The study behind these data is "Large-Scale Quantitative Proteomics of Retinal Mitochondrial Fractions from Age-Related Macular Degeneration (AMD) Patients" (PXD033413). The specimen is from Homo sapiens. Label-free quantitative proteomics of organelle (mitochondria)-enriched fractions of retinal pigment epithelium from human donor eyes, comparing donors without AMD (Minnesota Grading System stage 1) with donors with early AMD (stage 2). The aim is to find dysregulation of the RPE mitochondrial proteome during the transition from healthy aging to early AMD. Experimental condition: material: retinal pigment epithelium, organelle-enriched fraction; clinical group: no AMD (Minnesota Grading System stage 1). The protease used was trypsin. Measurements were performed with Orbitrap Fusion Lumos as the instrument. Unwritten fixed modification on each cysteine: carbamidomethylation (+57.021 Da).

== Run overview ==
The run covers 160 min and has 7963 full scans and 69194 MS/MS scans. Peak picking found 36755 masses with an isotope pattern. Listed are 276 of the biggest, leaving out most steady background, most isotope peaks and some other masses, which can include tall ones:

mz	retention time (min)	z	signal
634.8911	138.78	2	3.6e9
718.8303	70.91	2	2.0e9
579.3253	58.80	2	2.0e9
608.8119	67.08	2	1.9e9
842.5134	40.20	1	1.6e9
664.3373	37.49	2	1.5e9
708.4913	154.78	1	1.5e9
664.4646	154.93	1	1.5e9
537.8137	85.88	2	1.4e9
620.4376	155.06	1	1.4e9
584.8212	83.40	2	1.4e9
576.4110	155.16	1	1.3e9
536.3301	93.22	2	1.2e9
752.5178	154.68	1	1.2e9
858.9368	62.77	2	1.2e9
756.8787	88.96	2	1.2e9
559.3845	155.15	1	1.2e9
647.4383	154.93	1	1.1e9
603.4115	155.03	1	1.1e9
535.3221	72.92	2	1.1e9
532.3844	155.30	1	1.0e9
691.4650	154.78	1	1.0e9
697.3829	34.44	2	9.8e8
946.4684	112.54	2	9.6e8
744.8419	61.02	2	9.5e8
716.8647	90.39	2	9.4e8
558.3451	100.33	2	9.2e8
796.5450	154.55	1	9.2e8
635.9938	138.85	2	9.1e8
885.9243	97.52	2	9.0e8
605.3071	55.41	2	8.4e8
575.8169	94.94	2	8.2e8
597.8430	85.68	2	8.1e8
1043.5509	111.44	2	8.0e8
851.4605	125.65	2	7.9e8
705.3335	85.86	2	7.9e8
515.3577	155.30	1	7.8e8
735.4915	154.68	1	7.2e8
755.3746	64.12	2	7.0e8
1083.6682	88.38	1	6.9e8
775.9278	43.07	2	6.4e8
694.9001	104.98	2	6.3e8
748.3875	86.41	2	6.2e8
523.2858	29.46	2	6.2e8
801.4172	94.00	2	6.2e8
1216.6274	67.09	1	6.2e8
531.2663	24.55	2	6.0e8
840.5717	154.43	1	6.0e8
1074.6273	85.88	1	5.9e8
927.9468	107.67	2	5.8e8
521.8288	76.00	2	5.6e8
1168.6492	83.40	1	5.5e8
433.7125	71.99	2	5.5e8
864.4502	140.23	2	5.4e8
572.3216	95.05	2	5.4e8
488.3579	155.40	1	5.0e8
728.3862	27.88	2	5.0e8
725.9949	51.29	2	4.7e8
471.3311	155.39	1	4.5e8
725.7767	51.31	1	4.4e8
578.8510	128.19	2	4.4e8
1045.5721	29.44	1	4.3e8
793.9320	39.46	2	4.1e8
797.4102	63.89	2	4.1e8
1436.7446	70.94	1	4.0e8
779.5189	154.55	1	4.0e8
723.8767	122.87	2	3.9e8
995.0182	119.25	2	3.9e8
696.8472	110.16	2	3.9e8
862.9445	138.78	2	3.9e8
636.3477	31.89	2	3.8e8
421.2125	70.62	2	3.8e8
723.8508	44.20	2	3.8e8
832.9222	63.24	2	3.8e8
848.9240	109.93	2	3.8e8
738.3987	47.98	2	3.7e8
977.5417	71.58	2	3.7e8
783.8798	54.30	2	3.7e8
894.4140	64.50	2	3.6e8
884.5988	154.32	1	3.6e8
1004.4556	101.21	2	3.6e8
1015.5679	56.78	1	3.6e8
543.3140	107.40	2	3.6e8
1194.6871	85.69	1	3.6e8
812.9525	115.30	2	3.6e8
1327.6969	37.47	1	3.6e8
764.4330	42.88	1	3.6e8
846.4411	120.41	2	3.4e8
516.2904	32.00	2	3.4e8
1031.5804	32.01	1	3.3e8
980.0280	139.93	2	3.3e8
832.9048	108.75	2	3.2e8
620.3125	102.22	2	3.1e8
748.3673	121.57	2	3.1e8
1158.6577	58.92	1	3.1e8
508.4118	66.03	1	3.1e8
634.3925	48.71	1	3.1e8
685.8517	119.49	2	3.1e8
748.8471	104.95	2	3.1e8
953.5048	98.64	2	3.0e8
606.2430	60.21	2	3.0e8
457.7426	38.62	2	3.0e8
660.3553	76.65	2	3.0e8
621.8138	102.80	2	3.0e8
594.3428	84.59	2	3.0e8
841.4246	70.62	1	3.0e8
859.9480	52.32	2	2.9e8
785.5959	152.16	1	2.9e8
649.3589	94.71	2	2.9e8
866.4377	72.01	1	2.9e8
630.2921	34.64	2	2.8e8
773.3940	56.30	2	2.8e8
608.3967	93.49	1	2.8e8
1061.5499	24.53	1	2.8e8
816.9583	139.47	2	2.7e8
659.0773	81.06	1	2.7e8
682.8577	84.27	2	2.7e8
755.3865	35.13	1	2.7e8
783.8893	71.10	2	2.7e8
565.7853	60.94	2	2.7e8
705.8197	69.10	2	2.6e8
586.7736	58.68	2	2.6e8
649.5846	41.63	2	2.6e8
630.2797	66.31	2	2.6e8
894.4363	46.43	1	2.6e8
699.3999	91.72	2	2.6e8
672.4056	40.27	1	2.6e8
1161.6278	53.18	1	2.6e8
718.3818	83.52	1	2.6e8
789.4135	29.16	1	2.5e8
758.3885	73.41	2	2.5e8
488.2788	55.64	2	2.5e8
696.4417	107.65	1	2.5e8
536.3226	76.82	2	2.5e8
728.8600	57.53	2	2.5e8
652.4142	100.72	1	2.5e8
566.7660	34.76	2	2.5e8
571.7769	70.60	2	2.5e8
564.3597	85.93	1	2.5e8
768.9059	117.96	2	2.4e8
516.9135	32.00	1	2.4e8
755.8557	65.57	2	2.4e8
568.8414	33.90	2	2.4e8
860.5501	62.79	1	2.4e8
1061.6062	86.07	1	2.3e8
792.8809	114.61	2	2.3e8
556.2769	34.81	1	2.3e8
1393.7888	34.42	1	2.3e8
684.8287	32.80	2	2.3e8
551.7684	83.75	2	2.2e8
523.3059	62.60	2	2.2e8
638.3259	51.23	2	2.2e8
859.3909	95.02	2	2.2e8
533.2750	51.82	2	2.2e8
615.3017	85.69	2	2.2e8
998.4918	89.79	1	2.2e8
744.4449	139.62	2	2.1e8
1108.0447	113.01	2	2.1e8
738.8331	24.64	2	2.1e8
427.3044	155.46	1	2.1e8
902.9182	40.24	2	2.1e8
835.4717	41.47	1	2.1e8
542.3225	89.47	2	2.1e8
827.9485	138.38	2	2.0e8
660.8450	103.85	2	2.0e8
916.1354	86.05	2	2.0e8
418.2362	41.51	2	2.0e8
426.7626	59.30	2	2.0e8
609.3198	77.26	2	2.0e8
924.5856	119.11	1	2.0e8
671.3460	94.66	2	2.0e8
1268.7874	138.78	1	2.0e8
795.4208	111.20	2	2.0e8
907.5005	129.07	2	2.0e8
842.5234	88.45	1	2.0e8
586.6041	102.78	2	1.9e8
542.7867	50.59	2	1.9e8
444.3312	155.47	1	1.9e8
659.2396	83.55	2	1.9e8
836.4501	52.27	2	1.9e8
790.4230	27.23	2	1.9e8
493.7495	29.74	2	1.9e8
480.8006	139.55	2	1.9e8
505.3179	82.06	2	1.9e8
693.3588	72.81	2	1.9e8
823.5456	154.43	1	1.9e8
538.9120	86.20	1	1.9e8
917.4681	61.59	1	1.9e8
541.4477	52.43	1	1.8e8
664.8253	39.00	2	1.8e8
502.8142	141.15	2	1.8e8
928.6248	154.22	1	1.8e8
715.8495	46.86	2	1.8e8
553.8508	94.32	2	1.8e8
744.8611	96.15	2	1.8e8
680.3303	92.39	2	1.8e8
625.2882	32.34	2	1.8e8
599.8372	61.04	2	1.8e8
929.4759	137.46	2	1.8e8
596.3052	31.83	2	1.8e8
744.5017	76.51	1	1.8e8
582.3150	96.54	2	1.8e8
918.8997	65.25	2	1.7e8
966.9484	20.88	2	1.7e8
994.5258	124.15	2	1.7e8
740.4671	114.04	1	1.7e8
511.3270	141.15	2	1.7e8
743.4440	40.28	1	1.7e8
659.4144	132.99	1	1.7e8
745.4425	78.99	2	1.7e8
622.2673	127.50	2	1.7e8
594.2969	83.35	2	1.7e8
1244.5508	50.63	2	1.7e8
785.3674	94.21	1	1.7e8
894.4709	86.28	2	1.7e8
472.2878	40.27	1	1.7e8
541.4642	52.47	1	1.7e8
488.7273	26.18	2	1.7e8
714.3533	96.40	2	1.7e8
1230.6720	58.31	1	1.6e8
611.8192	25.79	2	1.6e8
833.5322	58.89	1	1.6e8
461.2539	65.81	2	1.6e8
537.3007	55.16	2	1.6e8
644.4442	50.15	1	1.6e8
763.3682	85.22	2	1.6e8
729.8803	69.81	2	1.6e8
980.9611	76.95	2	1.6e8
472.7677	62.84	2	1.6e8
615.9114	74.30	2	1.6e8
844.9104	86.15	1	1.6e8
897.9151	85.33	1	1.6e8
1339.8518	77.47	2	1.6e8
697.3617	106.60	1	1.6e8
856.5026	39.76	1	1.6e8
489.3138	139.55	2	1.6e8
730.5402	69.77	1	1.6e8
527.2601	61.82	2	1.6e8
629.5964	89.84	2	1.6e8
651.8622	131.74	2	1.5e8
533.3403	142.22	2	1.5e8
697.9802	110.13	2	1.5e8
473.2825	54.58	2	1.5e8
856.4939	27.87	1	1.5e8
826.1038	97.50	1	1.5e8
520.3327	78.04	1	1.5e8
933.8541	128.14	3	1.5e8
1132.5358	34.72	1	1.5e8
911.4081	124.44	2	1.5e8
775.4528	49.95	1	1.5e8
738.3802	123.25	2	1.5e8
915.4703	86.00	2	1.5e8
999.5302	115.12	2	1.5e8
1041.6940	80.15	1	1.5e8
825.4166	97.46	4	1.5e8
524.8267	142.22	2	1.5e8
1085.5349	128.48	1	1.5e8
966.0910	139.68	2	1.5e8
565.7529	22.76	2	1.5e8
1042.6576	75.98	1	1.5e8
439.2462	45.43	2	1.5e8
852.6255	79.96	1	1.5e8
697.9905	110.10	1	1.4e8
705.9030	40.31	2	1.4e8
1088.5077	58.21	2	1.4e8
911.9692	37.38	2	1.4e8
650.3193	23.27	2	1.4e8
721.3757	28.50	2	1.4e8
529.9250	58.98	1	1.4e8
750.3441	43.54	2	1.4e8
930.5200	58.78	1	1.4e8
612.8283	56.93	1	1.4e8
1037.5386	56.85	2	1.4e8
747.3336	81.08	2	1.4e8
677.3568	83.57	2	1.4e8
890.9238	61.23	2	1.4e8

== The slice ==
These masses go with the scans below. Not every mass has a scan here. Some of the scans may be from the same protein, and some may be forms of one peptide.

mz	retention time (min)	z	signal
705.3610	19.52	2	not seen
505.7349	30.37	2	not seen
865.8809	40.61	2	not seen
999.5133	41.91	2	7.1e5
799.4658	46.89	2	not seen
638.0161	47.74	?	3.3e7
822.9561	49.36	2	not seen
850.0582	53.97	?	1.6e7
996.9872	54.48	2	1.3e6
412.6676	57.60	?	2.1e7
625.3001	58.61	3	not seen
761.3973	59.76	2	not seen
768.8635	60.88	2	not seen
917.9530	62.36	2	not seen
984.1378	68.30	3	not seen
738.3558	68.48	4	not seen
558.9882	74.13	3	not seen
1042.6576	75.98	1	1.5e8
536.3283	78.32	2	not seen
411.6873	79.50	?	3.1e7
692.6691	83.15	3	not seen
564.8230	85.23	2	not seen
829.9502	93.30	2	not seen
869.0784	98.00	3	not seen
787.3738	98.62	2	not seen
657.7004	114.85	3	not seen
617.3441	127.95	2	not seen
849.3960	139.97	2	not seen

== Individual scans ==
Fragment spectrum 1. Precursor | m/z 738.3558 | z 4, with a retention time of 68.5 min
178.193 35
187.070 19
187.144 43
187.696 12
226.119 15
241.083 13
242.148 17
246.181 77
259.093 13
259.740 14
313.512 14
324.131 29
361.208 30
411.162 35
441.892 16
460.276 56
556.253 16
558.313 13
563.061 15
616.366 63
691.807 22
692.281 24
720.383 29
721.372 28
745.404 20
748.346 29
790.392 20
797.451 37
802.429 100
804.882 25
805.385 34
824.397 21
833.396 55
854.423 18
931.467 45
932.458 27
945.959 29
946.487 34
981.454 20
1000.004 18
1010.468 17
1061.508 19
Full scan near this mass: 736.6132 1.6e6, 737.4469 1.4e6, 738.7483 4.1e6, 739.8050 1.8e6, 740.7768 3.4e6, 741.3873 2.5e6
Ranked matches:
- EGHSPEGSTVTYHLLGPQEEGEGVVDVK, probability 0.99
Protein: Peroxisomal membrane protein PEX14 (PEX14, O75381)
Ions assigned: 802.429 (y8) | 246.181 (y2) | 616.366 (y6) | 460.276 (y4) | 833.396 (b16 2+) | 931.467 (y9) | 411.162 (b4) | 805.385 (b15 2+ isotope) | 361.208 (y3) | 945.959 (b18 2+) | 748.346 (b14 2+) | 324.131 (b3) | 804.882 (b15 2+) | 691.807 (b13 2+) | 824.397 (b16-H2O 2+) | 745.404 (y7) | 187.070 (b2) | 1010.468 (b19 2+) | 226.119 (internal PQ) | 241.083 (internal EE-H2O) | 259.093 (internal EE)

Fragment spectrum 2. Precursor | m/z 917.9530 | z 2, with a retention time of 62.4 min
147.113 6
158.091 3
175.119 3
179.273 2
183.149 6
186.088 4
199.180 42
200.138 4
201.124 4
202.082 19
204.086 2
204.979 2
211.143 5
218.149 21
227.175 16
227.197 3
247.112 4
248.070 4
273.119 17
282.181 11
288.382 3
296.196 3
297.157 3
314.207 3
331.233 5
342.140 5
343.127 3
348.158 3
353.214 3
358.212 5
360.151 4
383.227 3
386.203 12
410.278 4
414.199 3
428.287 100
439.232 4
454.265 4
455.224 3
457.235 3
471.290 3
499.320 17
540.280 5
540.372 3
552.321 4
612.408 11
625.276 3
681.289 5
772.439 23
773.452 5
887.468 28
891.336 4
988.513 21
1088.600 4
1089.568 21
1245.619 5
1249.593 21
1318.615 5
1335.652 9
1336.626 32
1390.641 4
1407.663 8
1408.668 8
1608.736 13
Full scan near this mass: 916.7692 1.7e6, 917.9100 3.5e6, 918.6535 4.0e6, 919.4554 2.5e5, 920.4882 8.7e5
Ranked matches:
- IISNASCTTN(+0.98)CLAPLAK, probability 0.99
Protein: Glyceraldehyde-3-phosphate dehydrogenase (GAPDH, P04406)
Ions assigned: 428.287 (y4) | 199.180 (a2) | 1336.626 (y12) | 887.468 (y8) | 772.439 (y7) | 988.513 (y9) | 218.149 (y2) | 1249.593 (y11) | 1089.568 (y10) | 202.082 (internal SN) | 499.320 (y5) | 273.119 (internal SNA) | 227.175 (b2) | 1608.736 (y15) | 386.203 (internal ISNA) | 282.181 (internal LAP) | 612.408 (y6) | 1407.663 (y13) | 1408.668 (y13 isotope) | 183.149 (internal PL-CO) | 147.113 (y1) | 331.233 (y3) | 211.143 (internal PL) | 1318.615 (y12-H2O) | 1390.641 (y13-NH3) | 360.151 (internal SNAS) | 248.070 (internal SC) | 200.138 (y2-H2O) | 410.278 (y4-H2O) | 201.124 (y2-NH3) | 186.088 (internal NA) | 296.196 (b3-H2O) | 158.091 (internal NA-CO) | 314.207 (b3)

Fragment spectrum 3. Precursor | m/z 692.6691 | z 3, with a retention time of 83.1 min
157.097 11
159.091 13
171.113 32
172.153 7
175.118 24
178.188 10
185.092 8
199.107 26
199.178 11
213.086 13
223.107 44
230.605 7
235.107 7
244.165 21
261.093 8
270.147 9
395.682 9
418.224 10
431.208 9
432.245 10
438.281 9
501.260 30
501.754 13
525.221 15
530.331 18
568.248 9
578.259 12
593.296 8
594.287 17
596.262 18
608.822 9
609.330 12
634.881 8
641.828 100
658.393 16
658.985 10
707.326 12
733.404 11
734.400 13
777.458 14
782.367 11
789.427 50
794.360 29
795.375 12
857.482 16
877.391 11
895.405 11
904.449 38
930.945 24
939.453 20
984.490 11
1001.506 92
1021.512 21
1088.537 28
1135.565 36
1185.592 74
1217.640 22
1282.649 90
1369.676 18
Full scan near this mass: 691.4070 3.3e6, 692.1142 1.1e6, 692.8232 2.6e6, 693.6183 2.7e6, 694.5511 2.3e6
Ranked matches:
- TPAGGWHSPPSPDMQELLR, probability 0.99
Protein: WD repeat-containing protein 81 (WDR81, Q562E7)
Ions assigned: 641.828 (y11 2+) | 1001.506 (y8) | 1282.649 (y11) | 1185.592 (y10) | 789.427 (y6) | 904.449 (y7) | 171.113 (a2) | 501.260 (y8 2+) | 794.360 (b8) | 1088.537 (y9) | 199.107 (b2) | 930.945 (y17-NH3 2+) | 175.118 (y1) | 939.453 (y17 2+) | 1369.676 (y12) | 530.331 (y4) | 658.393 (y5) | 213.086 (internal PD) | 159.091 (Imm-W) | 707.326 (b7) | 157.097 (internal SP-CO) | 984.490 (y8-NH3) | 895.405 (y16-NH3 2+) | 658.985 (y18 3+) | 270.147 (b3) | 593.296 (y10 2+) | 185.092 (internal SP)

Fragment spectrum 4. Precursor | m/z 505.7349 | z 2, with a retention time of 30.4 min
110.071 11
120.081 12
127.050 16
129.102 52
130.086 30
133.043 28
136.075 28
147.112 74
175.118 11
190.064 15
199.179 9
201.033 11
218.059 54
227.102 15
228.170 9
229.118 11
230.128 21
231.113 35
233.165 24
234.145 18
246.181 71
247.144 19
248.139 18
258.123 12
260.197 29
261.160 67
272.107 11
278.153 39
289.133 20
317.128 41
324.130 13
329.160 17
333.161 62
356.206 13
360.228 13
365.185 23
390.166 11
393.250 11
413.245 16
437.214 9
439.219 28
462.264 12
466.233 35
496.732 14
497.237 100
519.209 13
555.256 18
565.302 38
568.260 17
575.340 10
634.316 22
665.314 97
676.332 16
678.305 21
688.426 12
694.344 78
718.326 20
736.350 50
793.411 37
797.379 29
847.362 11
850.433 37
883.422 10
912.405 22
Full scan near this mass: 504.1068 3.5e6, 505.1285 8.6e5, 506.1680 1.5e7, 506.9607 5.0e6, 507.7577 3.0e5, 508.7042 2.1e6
Ranked matches:
- CGVEVTSMK, probability 0.99
Protein: Long-chain-fatty-acid--CoA ligase 1 (ACSL1, P33121)
Ions assigned: 694.344 (y6) | 147.112 (y1) | 218.059 (b2) | 129.102 (y1-H2O) | 317.128 (b3) | 278.153 (y2) | 565.302 (y5) | 850.433 (y8) | 793.411 (y7) | 466.233 (y4) | 130.086 (y1-NH3) | 133.043 (a1) | 365.185 (y3) | 289.133 (a3) | 676.332 (y6-H2O) | 190.064 (a2) | 496.732 (precursor-H2O 2+)
Probably co-isolated: QFAPEYEK (2+, m/z 506.24): 439.219 (y3) | 568.260 (y4) | 665.314 (y5) | 736.350 (y6) | 883.422 (y7)

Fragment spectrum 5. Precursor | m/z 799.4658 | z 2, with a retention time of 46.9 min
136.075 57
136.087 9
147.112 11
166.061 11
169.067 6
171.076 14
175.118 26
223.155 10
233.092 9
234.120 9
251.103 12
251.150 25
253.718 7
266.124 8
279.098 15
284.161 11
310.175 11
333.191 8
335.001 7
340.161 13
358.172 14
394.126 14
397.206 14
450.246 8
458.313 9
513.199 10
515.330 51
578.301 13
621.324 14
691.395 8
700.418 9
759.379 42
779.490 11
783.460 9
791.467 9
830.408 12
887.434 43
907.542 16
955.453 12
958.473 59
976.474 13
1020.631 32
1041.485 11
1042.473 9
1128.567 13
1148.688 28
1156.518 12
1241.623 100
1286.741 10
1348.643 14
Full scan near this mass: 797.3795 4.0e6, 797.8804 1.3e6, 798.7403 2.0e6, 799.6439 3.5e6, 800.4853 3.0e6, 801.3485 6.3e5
Ranked matches:
- AQLHQLQLHAAVLR, probability 0.90
Protein: V-type proton ATPase 116 kDa subunit a 3 (TCIRG1, Q13488)
Ions assigned: 1020.631 (y9) | 1148.688 (y10) | 175.118 (y1) | 907.542 (y8) | 578.301 (b5) | 779.490 (y7) | 458.313 (y4) | 691.395 (b6) | 450.246 (b4)

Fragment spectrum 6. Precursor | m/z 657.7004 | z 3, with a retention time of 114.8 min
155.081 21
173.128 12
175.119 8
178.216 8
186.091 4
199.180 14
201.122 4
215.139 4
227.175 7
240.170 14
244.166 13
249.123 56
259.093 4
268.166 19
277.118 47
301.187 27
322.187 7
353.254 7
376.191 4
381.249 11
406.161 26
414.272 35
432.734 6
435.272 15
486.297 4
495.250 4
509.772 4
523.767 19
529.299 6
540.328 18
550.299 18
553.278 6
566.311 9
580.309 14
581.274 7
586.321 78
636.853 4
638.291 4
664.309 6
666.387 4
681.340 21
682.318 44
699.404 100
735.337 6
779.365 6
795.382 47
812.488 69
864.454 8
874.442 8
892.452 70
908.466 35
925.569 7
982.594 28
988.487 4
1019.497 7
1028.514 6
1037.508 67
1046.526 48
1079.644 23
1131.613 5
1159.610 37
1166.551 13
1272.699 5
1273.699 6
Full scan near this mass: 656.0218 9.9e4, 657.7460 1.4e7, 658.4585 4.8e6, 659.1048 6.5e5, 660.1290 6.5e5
Ranked matches:
- SLQDHTPLPGIIIGDIGPK, probability 0.99
Protein: Peroxisomal acyl-coenzyme A oxidase 2 (ACOX2, Q99424)
Ions assigned: 699.404 (y7) | 586.321 (y6) | 892.452 (b8) | 812.488 (y8) | 1046.526 (b10) | 682.318 (b6) | 1159.610 (b11) | 414.272 (y4) | 982.594 (y10) | 301.187 (y3) | 1079.644 (y11) | 155.081 (internal PG) | 523.767 (b10 2+) | 268.166 (internal LPG) | 540.328 (y11 2+) | 199.180 (internal II-CO) | 580.309 (b11 2+) | 244.166 (y2) | 173.128 (a2) | 381.249 (internal LPGI) | 874.442 (b8-H2O) | 864.454 (a8) | 925.569 (y9) | 581.274 (b5) | 227.175 (internal II) | 779.365 (b7) | 529.299 (y5) | 1028.514 (b10-H2O) | 1273.699 (b12 isotope) | 664.309 (b6-H2O) | 1131.613 (a11) | 1272.699 (b12) | 636.853 (b12 2+) | 201.122 (b2) | 495.250 (b9 2+)
Probably co-isolated: FEELNMDLFR (2+, m/z 657.31): 175.119 (y1) | 277.118 (b2) | 322.187 (y2) | 406.161 (b3) | 435.272 (y3) | 550.299 (y4) | 681.340 (y5) | 795.382 (y6) | 908.466 (y7) | 1037.508 (y8) | 1166.551 (y9)

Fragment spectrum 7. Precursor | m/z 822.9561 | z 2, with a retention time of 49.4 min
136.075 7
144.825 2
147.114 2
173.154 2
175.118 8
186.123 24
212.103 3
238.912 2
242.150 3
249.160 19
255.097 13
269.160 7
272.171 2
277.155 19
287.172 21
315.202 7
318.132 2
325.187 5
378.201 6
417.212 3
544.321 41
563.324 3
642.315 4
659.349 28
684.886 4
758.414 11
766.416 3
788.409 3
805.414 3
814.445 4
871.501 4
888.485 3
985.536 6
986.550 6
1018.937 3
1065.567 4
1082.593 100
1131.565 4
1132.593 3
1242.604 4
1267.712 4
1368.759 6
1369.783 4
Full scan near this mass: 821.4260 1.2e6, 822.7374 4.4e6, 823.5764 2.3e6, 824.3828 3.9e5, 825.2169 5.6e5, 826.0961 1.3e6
Ranked matches: no peptide assigned

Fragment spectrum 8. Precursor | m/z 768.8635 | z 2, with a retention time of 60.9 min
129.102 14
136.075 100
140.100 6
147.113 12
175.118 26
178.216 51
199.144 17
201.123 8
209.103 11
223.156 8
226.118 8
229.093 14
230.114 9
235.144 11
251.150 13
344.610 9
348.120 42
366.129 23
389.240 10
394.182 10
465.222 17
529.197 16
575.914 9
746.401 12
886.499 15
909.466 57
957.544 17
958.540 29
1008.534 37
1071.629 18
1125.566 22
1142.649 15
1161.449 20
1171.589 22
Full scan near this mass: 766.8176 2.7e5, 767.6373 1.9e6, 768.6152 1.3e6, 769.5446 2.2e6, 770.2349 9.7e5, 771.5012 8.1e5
Ranked matches:
- DSYYVYTQQELK, probability 0.99
Protein: Dedicator of cytokinesis protein 5 (DOCK5, Q9H7D0)
Ions assigned: 136.075 (Imm-Y) | 909.466 (y7) | 348.120 (b3-H2O) | 1008.534 (y8) | 366.129 (b3) | 1171.589 (y9) | 529.197 (b4) | 129.102 (y1-H2O) | 746.401 (y6) | 147.113 (y1) | 389.240 (y3) | 230.114 (internal TQ)

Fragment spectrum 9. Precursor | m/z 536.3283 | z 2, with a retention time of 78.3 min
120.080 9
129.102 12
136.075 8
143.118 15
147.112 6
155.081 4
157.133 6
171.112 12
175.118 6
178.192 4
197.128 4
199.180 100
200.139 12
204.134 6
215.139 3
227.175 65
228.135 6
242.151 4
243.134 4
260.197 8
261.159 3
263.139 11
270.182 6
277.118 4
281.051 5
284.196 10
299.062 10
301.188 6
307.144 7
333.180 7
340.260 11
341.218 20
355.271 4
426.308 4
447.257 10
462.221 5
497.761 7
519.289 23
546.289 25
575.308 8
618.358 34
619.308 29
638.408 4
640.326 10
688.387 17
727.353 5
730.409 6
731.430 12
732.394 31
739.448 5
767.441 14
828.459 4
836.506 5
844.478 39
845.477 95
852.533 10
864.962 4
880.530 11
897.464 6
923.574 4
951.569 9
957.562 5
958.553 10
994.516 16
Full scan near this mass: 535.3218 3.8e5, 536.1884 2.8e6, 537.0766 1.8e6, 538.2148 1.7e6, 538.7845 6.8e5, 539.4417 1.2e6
Ranked matches:
- LLNIVSVTGR, probability 0.99
Protein: Kinase D-interacting substrate of 220 kDa (KIDINS220, Q9ULH0)
Ions assigned: 199.180 (a2) | 845.477 (y8) | 227.175 (b2) | 618.358 (y6) | 519.289 (y5) | 341.218 (b3) | 200.139 (internal LN-CO) | 731.430 (y7) | 958.553 (y9) | 228.135 (internal LN) | 175.118 (y1) | 828.459 (y8-NH3)
Probably co-isolated: VALEGLRPTIPPGISPHVCK (4+, m/z 536.05): 147.112 (y1) | 171.112 (b2) | 284.196 (b3) | 307.144 (y2) | 640.326 (y5) | 727.353 (y6) | 739.448 (b7) | 897.464 (y8) | 994.516 (y9)

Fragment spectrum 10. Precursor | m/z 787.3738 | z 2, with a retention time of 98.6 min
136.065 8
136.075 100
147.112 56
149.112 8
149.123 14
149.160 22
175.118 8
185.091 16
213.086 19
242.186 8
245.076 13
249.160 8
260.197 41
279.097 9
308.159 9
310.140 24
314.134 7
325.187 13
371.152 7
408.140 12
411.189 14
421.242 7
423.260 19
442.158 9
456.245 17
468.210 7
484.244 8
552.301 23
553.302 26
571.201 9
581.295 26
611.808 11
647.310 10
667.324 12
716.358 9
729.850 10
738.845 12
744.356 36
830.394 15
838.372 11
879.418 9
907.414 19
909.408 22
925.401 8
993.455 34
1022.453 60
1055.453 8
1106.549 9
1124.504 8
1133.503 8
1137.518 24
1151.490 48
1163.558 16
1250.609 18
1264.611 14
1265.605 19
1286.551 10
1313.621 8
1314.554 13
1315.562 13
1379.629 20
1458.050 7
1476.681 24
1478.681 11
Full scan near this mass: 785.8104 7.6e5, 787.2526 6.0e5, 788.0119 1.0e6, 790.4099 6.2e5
Ranked matches:
- PPDTGLYYDEYLK, probability 0.99
Protein: Nucleobindin-2 (NUCB2, P80303)
Ions assigned: 136.075 (Imm-Y) | 1022.453 (b9) | 147.112 (y1) | 1151.490 (b10) | 260.197 (y2) | 744.356 (b7) | 993.455 (y7) | 581.295 (b6) | 310.140 (b3) | 1476.681 (y12) | 552.301 (y4) | 1379.629 (y11) | 1265.605 (y10 isotope) | 423.260 (y3) | 907.414 (b8) | 213.086 (internal PD) | 185.091 (internal PD-CO) | 1163.558 (y9) | 830.394 (y6) | 411.189 (b4) | 1264.611 (y10) | 1315.562 (b11 isotope) | 245.076 (internal DE) | 1314.554 (b11) | 667.324 (y5) | 408.140 (internal YDE) | 738.845 (y12 2+) | 1286.551 (a11) | 729.850 (y12-H2O 2+) | 716.358 (a7) | 571.201 (internal YYDE) | 1106.549 (y8) | 279.097 (internal YD) | 879.418 (a8) | 442.158 (internal YYD) | 242.186 (y2-H2O) | 314.134 (internal PDT) | 468.210 (b5)

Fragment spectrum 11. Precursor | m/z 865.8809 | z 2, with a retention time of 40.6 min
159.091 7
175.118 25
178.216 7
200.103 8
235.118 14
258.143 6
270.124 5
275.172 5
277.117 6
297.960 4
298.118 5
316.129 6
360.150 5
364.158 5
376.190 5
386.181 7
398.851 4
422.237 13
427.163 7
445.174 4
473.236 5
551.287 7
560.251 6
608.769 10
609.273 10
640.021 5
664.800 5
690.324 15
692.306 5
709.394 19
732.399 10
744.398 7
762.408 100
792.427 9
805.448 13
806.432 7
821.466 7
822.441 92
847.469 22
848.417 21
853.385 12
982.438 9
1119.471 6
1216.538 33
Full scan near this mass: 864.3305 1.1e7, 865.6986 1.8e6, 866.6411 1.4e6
Ranked matches:
- AQWEPHEYPASMER, probability 0.99
Protein: WD repeat-containing protein 81 (WDR81, Q562E7)
Ions assigned: 1216.538 (y10) | 175.118 (y1) | 690.324 (y6) | 853.385 (y7) | 609.273 (y10 2+ isotope) | 608.769 (y10 2+) | 982.438 (y8) | 200.103 (b2) | 159.091 (Imm-W) | 386.181 (b3) | 560.251 (y9 2+) | 1119.471 (y9) | 364.158 (internal EPH)

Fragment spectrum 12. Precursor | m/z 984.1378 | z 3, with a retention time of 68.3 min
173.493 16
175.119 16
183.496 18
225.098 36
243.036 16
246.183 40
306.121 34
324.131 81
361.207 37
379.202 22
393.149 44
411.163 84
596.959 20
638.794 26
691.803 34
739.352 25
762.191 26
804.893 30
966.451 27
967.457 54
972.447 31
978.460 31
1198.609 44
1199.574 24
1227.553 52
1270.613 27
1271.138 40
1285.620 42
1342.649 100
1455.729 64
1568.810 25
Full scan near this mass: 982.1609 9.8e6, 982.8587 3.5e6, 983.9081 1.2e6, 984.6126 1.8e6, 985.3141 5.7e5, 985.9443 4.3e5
Same neutral mass as scan 1, at another charge and at about the same time. Shared peaks include that scan's b3, b4, b13 2+, b15 2+, y2 and y3.
Ranked matches:
- EGHSPEGSTVTYHLLGPQEEGEGVVDVK, probability 0.90
Protein: Peroxisomal membrane protein PEX14 (PEX14, O75381)
Ions assigned: 1342.649 (y13) | 411.163 (b4) | 324.131 (b3) | 1455.729 (y14) | 393.149 (b4-H2O) | 1285.620 (y12) | 246.183 (y2) | 361.207 (y3) | 225.098 (internal HS) | 691.803 (b13 2+) | 306.121 (b3-H2O) | 978.460 (precursor-NH3 3+) | 804.893 (b15 2+) | 1270.613 (y24 2+) | 1568.810 (y15) | 739.352 (b14-H2O 2+)

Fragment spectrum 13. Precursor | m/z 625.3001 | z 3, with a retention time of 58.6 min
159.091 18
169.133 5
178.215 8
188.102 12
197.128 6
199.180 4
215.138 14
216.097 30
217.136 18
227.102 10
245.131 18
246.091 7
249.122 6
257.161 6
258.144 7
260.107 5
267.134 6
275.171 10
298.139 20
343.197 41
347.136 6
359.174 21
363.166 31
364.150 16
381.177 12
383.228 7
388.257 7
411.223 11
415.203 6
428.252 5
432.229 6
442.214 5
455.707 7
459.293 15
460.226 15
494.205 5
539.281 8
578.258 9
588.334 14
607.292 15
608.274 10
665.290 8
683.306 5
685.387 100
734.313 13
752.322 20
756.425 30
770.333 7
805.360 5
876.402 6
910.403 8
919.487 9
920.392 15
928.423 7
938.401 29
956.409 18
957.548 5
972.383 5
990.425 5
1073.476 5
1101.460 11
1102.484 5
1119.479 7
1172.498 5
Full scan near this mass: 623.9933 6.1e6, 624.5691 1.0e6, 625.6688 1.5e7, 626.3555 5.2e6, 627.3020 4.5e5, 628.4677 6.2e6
Ranked matches:
- ATSPKDTFPPNHMSNTK at M+1, probability 0.50
Protein: Ankyrin-3 (ANK3, Q12955), if the peptide is right
Ions assigned: 359.174 (y6 2+) | 578.258 (y10-NH3 2+) | 910.403 (y8-H2O) | 455.707 (y8-H2O 2+) | 928.423 (y8)

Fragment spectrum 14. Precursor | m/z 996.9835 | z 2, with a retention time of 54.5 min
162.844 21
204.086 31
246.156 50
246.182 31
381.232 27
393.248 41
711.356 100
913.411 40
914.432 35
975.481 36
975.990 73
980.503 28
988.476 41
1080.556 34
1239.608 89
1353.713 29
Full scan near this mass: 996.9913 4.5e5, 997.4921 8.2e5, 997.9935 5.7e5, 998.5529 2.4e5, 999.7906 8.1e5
Ranked matches:
- GAMVTHRN(+0.98)IVSDCSAFVK, probability 0.60
Protein: Long-chain-fatty-acid--CoA ligase 1 (ACSL1, P33121), if the peptide is right
Ions assigned: 711.356 (y6) | 988.476 (precursor-NH3 2+) | 393.248 (y3) | 913.411 (y8) | 1080.556 (b10) | 246.182 (y2)

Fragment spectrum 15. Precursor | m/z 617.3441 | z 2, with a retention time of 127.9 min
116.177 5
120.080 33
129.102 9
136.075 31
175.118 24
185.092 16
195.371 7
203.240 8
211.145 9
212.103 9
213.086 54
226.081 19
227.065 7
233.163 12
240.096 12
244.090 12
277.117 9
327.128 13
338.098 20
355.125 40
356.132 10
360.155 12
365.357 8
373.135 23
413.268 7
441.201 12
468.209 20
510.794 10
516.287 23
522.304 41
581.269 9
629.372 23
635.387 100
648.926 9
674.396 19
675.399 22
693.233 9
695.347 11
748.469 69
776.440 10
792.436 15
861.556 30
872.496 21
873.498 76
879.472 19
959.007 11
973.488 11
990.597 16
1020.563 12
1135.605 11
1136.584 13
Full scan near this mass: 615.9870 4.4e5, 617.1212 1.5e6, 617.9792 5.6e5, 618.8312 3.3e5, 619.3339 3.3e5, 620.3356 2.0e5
Ranked matches:
- ENELIISFLR, probability 0.99
Protein: TBC1 domain family member 1 (TBC1D1, Q86TI0)
Ions assigned: 635.387 (y5) | 748.469 (y6) | 522.304 (y4) | 355.125 (b3-H2O) | 120.080 (Imm-F) | 861.556 (y7) | 175.118 (y1) | 373.135 (b3) | 468.209 (b4-H2O) | 226.081 (b2-H2O) | 990.597 (y8) | 244.090 (b2) | 227.065 (b2-NH3)

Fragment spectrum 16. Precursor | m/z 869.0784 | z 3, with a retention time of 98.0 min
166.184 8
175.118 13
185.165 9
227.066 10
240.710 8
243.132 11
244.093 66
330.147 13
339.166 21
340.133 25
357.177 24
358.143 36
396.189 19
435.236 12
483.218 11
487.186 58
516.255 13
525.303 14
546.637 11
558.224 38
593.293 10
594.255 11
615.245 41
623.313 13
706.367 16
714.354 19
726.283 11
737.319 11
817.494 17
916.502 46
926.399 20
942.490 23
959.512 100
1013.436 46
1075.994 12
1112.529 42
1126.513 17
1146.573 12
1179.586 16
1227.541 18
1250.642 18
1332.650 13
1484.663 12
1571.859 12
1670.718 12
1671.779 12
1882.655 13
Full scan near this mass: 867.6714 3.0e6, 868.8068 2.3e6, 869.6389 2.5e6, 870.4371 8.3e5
Ranked matches: unknown

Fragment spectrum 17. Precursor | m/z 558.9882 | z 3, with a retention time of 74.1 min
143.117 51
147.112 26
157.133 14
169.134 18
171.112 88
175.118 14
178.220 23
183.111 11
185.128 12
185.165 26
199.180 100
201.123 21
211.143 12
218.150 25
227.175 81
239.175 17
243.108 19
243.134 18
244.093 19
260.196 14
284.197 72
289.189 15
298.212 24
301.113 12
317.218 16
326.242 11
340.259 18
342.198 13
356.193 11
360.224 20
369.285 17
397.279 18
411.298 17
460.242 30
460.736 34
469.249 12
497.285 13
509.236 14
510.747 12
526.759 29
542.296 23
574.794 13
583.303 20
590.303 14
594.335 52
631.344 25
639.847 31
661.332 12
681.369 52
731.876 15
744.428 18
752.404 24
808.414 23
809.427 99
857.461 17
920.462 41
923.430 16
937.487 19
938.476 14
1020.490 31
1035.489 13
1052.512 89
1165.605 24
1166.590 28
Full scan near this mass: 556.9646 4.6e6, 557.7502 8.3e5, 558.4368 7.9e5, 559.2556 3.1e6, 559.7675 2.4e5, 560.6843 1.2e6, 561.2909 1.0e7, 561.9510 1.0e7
Ranked matches:
- VALLLLDQGASPHAAAK, probability 0.99
Protein: Ankyrin-3 (ANK3, Q12955)
Ions assigned: 199.180 (internal LL-CO) | 809.427 (y9) | 1052.512 (y11) | 171.112 (b2) | 227.175 (internal LL) | 284.197 (b3) | 594.335 (y6) | 681.369 (y7) | 143.117 (a2) | 920.462 (y10-NH3) | 460.736 (y10-NH3 2+) | 639.847 (y13 2+) | 460.242 (y10-H2O 2+) | 526.759 (y11 2+) | 147.112 (y1) | 218.150 (y2) | 1165.605 (y12) | 298.212 (internal ALL) | 752.404 (y8) | 201.123 (y2-NH3) | 360.224 (y4) | 583.303 (y12 2+) | 244.093 (internal DQ) | 937.487 (y10) | 340.259 (internal LLL) | 397.279 (b4) | 369.285 (a4) | 411.298 (internal ALLL) | 289.189 (y3) | 157.133 (internal AL-CO) | 1035.489 (y11-NH3) | 497.285 (y5) | 574.794 (y12-NH3 2+) | 301.113 (internal DQG) | 185.128 (internal AL) | 469.249 (y10 2+)

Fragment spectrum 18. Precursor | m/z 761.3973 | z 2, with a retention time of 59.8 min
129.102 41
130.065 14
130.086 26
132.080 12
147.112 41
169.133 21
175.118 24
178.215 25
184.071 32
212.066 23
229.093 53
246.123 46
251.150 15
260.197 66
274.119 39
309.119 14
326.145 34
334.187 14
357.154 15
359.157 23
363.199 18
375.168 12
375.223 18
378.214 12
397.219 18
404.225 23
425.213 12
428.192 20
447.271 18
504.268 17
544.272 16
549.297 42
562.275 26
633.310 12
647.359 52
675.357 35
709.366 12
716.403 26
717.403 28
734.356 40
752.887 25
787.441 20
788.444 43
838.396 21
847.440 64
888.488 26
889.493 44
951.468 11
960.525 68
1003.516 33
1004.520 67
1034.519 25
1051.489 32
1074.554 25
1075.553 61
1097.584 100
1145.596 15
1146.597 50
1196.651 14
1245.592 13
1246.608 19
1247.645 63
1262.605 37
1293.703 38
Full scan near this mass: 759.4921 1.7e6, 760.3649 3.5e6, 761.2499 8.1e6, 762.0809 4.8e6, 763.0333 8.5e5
Ranked matches:
- NNPVHLITEEDLK, probability 0.99
Protein: E3 UFM1-protein ligase 1 (UFL1, O94874)
Ions assigned: 1097.584 (y9) | 960.525 (y8) | 260.197 (y2) | 847.440 (y7) | 229.093 (b2) | 647.359 (y11 2+) | 889.493 (b8) | 788.444 (b7) | 549.297 (y9 2+) | 129.102 (y1-H2O) | 147.112 (y1) | 734.356 (y6) | 1293.703 (y11) | 1262.605 (b11) | 675.357 (b6) | 326.145 (b3) | 562.275 (b5) | 130.086 (y1-NH3) | 752.887 (precursor-NH3 2+) | 212.066 (b2-NH3) | 447.271 (internal PVHL) | 375.223 (y3) | 397.219 (a4) | 504.268 (y4) | 251.150 (internal HL) | 334.187 (internal PVH) | 1196.651 (y10) | 309.119 (b3-NH3) | 1245.592 (b11-NH3) | 425.213 (b4) | 633.310 (y5)
Probably co-isolated: SWTAADTAAQITQR (2+, m/z 760.38): 175.118 (y1) | 274.119 (b2) | 375.168 (b3) | 404.225 (y3) | 716.403 (y6) | 787.441 (y7) | 888.488 (y8) | 1003.516 (y9) | 1074.554 (y10) | 1145.596 (y11)

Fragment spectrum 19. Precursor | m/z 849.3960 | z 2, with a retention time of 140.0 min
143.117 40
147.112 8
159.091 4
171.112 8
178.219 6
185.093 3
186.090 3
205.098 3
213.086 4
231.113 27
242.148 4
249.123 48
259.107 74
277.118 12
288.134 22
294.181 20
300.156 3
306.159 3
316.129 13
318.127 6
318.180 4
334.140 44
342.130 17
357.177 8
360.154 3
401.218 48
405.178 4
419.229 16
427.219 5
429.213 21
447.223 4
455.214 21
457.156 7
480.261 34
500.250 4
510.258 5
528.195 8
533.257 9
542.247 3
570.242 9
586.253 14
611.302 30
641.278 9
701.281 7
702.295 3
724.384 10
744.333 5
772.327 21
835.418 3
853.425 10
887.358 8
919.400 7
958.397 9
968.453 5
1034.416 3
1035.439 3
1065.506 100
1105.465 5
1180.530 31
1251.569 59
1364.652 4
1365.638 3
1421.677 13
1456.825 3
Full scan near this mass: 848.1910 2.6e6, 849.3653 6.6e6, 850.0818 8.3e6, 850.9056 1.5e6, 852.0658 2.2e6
Ranked matches:
- EFGIADPDEIMWFK, probability 0.99
Protein: Peroxisomal acyl-coenzyme A oxidase 1 (ACOX1, Q15067)
Ions assigned: 1065.506 (y8) | 259.107 (b2-H2O) | 1251.569 (y10) | 249.123 (a2) | 334.140 (b3) | 143.117 (internal GI-CO) | 480.261 (y3) | 1180.530 (y9) | 611.302 (y4) | 772.327 (internal PDEIMW) | 429.213 (b4-H2O) | 455.214 (internal PDEI) | 294.181 (y2) | 342.130 (internal PDE) | 419.229 (a4) | 586.253 (internal PDEIM) | 316.129 (b3-H2O) | 1421.677 (y12) | 277.118 (b2) | 853.425 (y6) | 724.384 (y5) | 533.257 (y8 2+) | 147.112 (y1) | 171.112 (internal GI) | 357.177 (internal GIAD) | 457.156 (internal DPDE) | 318.127 (internal MW) | 968.453 (y7) | 213.086 (internal DP) | 159.091 (Imm-W) | 242.148 (internal GIA) | 318.180 (internal FGI) | 447.223 (b4) | 500.250 (b5-H2O) | 1364.652 (y11) | 835.418 (y6-H2O) | 185.093 (internal DP-CO) | 205.098 (internal FG) | 300.156 (internal IAD)

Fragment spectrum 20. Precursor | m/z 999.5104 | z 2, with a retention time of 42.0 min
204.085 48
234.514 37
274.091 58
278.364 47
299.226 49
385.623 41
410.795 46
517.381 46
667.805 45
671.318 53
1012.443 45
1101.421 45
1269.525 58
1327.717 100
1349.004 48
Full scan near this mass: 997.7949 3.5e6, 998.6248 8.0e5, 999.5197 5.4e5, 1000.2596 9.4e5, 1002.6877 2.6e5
Ranked matches:
- YLQEHPEDQEKVELLK, probability 0.60
Protein: Dedicator of cytokinesis protein 5 (DOCK5, Q9H7D0), if the peptide is right
Ions assigned: 1327.717 (y11) | 1269.525 (b10) | 671.318 (b5) | 1012.443 (b8)

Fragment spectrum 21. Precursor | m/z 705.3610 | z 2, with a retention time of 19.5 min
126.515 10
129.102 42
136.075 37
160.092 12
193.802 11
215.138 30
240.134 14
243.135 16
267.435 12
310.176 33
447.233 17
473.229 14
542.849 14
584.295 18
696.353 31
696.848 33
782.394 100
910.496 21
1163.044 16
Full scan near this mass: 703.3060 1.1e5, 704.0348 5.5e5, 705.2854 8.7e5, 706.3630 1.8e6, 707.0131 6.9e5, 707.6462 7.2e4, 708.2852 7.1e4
Ranked matches:
- ELEQKPTHHYK, probability 0.99
Protein: WD repeat-containing protein 81 (WDR81, Q562E7)
Ions assigned: 782.394 (y6) | 129.102 (y1-H2O) | 136.075 (Imm-Y) | 310.176 (y2) | 696.848 (precursor-NH3 2+) | 696.353 (precursor-H2O 2+) | 215.138 (a2) | 910.496 (y7) | 584.295 (y4) | 447.233 (y3) | 243.135 (b2) | 473.229 (internal PTHH)

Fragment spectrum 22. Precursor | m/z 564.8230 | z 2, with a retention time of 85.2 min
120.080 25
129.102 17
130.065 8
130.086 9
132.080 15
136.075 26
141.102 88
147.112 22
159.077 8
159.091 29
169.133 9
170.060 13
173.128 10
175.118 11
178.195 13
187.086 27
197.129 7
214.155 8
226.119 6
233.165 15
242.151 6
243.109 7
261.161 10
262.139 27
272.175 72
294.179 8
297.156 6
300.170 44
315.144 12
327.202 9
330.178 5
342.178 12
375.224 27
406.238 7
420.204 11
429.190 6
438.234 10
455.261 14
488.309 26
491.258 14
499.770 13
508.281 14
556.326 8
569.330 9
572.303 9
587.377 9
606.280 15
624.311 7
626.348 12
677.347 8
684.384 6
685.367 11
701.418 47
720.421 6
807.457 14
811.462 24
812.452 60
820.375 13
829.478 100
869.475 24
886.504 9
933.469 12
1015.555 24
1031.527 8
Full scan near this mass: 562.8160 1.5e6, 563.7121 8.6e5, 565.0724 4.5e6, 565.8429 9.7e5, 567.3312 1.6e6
Ranked matches:
- LWQNVLLDK, probability 0.99
Protein: Protein Aster-C (GRAMD1C, Q8IYS0)
Ions assigned: 829.478 (y7) | 272.175 (a2) | 812.452 (y7-NH3) | 701.418 (y6) | 300.170 (b2) | 159.091 (Imm-W) | 262.139 (y2) | 375.224 (y3) | 488.309 (y4) | 1015.555 (y8) | 811.462 (y7-H2O) | 147.112 (y1) | 129.102 (y1-H2O) | 455.261 (internal QNVL) | 508.281 (y8 2+) | 499.770 (y8-NH3 2+) | 315.144 (internal WQ) | 342.178 (internal QNV) | 587.377 (y5) | 130.086 (y1-NH3) | 327.202 (internal NVL) | 406.238 (y7-H2O 2+) | 624.311 (b5-NH3) | 243.109 (internal QN) | 429.190 (internal WQN)

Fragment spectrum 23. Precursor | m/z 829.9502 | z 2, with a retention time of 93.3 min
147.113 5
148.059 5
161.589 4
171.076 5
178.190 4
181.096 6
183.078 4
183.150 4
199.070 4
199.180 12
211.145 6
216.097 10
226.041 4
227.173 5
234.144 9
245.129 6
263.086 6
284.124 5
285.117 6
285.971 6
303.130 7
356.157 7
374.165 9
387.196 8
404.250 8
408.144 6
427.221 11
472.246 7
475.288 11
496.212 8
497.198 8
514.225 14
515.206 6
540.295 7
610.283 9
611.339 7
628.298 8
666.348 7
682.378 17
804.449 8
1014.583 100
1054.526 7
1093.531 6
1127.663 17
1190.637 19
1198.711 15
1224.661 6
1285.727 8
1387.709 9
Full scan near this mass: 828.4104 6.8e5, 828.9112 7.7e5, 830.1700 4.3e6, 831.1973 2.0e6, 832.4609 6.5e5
Ranked matches:
- ASNTSALPISEIAAVSK, probability 0.99
Protein: Trifunctional enzyme subunit alpha, mitochondrial (HADHA, P40939)
Ions assigned: 1014.583 (y10) | 1127.663 (y11) | 1198.711 (y12) | 514.225 (b6-H2O) | 475.288 (y5) | 427.221 (internal PISE) | 216.097 (internal NT) | 234.144 (y2) | 374.165 (b4) | 628.298 (b7-NH3) | 404.250 (y4) | 1285.727 (y13) | 804.449 (y8) | 611.339 (internal PISEIA) | 303.130 (internal SNT) | 356.157 (b4-H2O) | 211.145 (internal LP) | 515.206 (b6-NH3) | 285.117 (internal SNT-H2O) | 245.129 (a3) | 147.113 (y1) | 183.150 (internal LP-CO)

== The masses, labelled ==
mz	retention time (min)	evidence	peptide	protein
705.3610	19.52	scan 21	ELEQKPTHHYK	WDR81
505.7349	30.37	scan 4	CGVEVTSMK	ACSL1
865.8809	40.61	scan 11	AQWEPHEYPASMER	WDR81
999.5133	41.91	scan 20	YLQEHPEDQEKVELLK (uncertain)	DOCK5, if the peptide is right
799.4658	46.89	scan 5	AQLHQLQLHAAVLR	TCIRG1
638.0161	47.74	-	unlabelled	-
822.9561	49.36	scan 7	unlabelled	-
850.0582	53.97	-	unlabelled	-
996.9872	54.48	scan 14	GAMVTHRN(+0.98)IVSDCSAFVK (uncertain)	ACSL1, if the peptide is right
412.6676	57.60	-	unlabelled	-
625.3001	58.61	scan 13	ATSPKDTFPPNHMSNTK at M+1 (only a guess)	ANK3, if the peptide is right
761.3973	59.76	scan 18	NNPVHLITEEDLK	UFL1
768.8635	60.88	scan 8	DSYYVYTQQELK	DOCK5
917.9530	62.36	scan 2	IISNASCTTN(+0.98)CLAPLAK	GAPDH
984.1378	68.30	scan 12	EGHSPEGSTVTYHLLGPQEEGEGVVDVK	PEX14
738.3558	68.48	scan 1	EGHSPEGSTVTYHLLGPQEEGEGVVDVK	PEX14
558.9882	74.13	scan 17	VALLLLDQGASPHAAAK	ANK3
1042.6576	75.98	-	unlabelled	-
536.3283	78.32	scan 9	LLNIVSVTGR	KIDINS220
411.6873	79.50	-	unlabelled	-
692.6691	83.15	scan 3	TPAGGWHSPPSPDMQELLR	WDR81
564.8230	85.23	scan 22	LWQNVLLDK	GRAMD1C
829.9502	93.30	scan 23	ASNTSALPISEIAAVSK	HADHA
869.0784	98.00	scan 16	unlabelled	-
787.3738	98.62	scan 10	PPDTGLYYDEYLK	NUCB2
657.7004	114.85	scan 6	SLQDHTPLPGIIIGDIGPK	ACOX2
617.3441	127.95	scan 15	ENELIISFLR	TBC1D1
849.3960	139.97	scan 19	EFGIADPDEIMWFK	ACOX1

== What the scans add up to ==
- Scans 3, 11 and 21: 3 peptides of WD repeat-containing protein 81 (WDR81, Q562E7). These scans cover residues 14-32, 469-482 and 1856-1866 of its 1941 residues.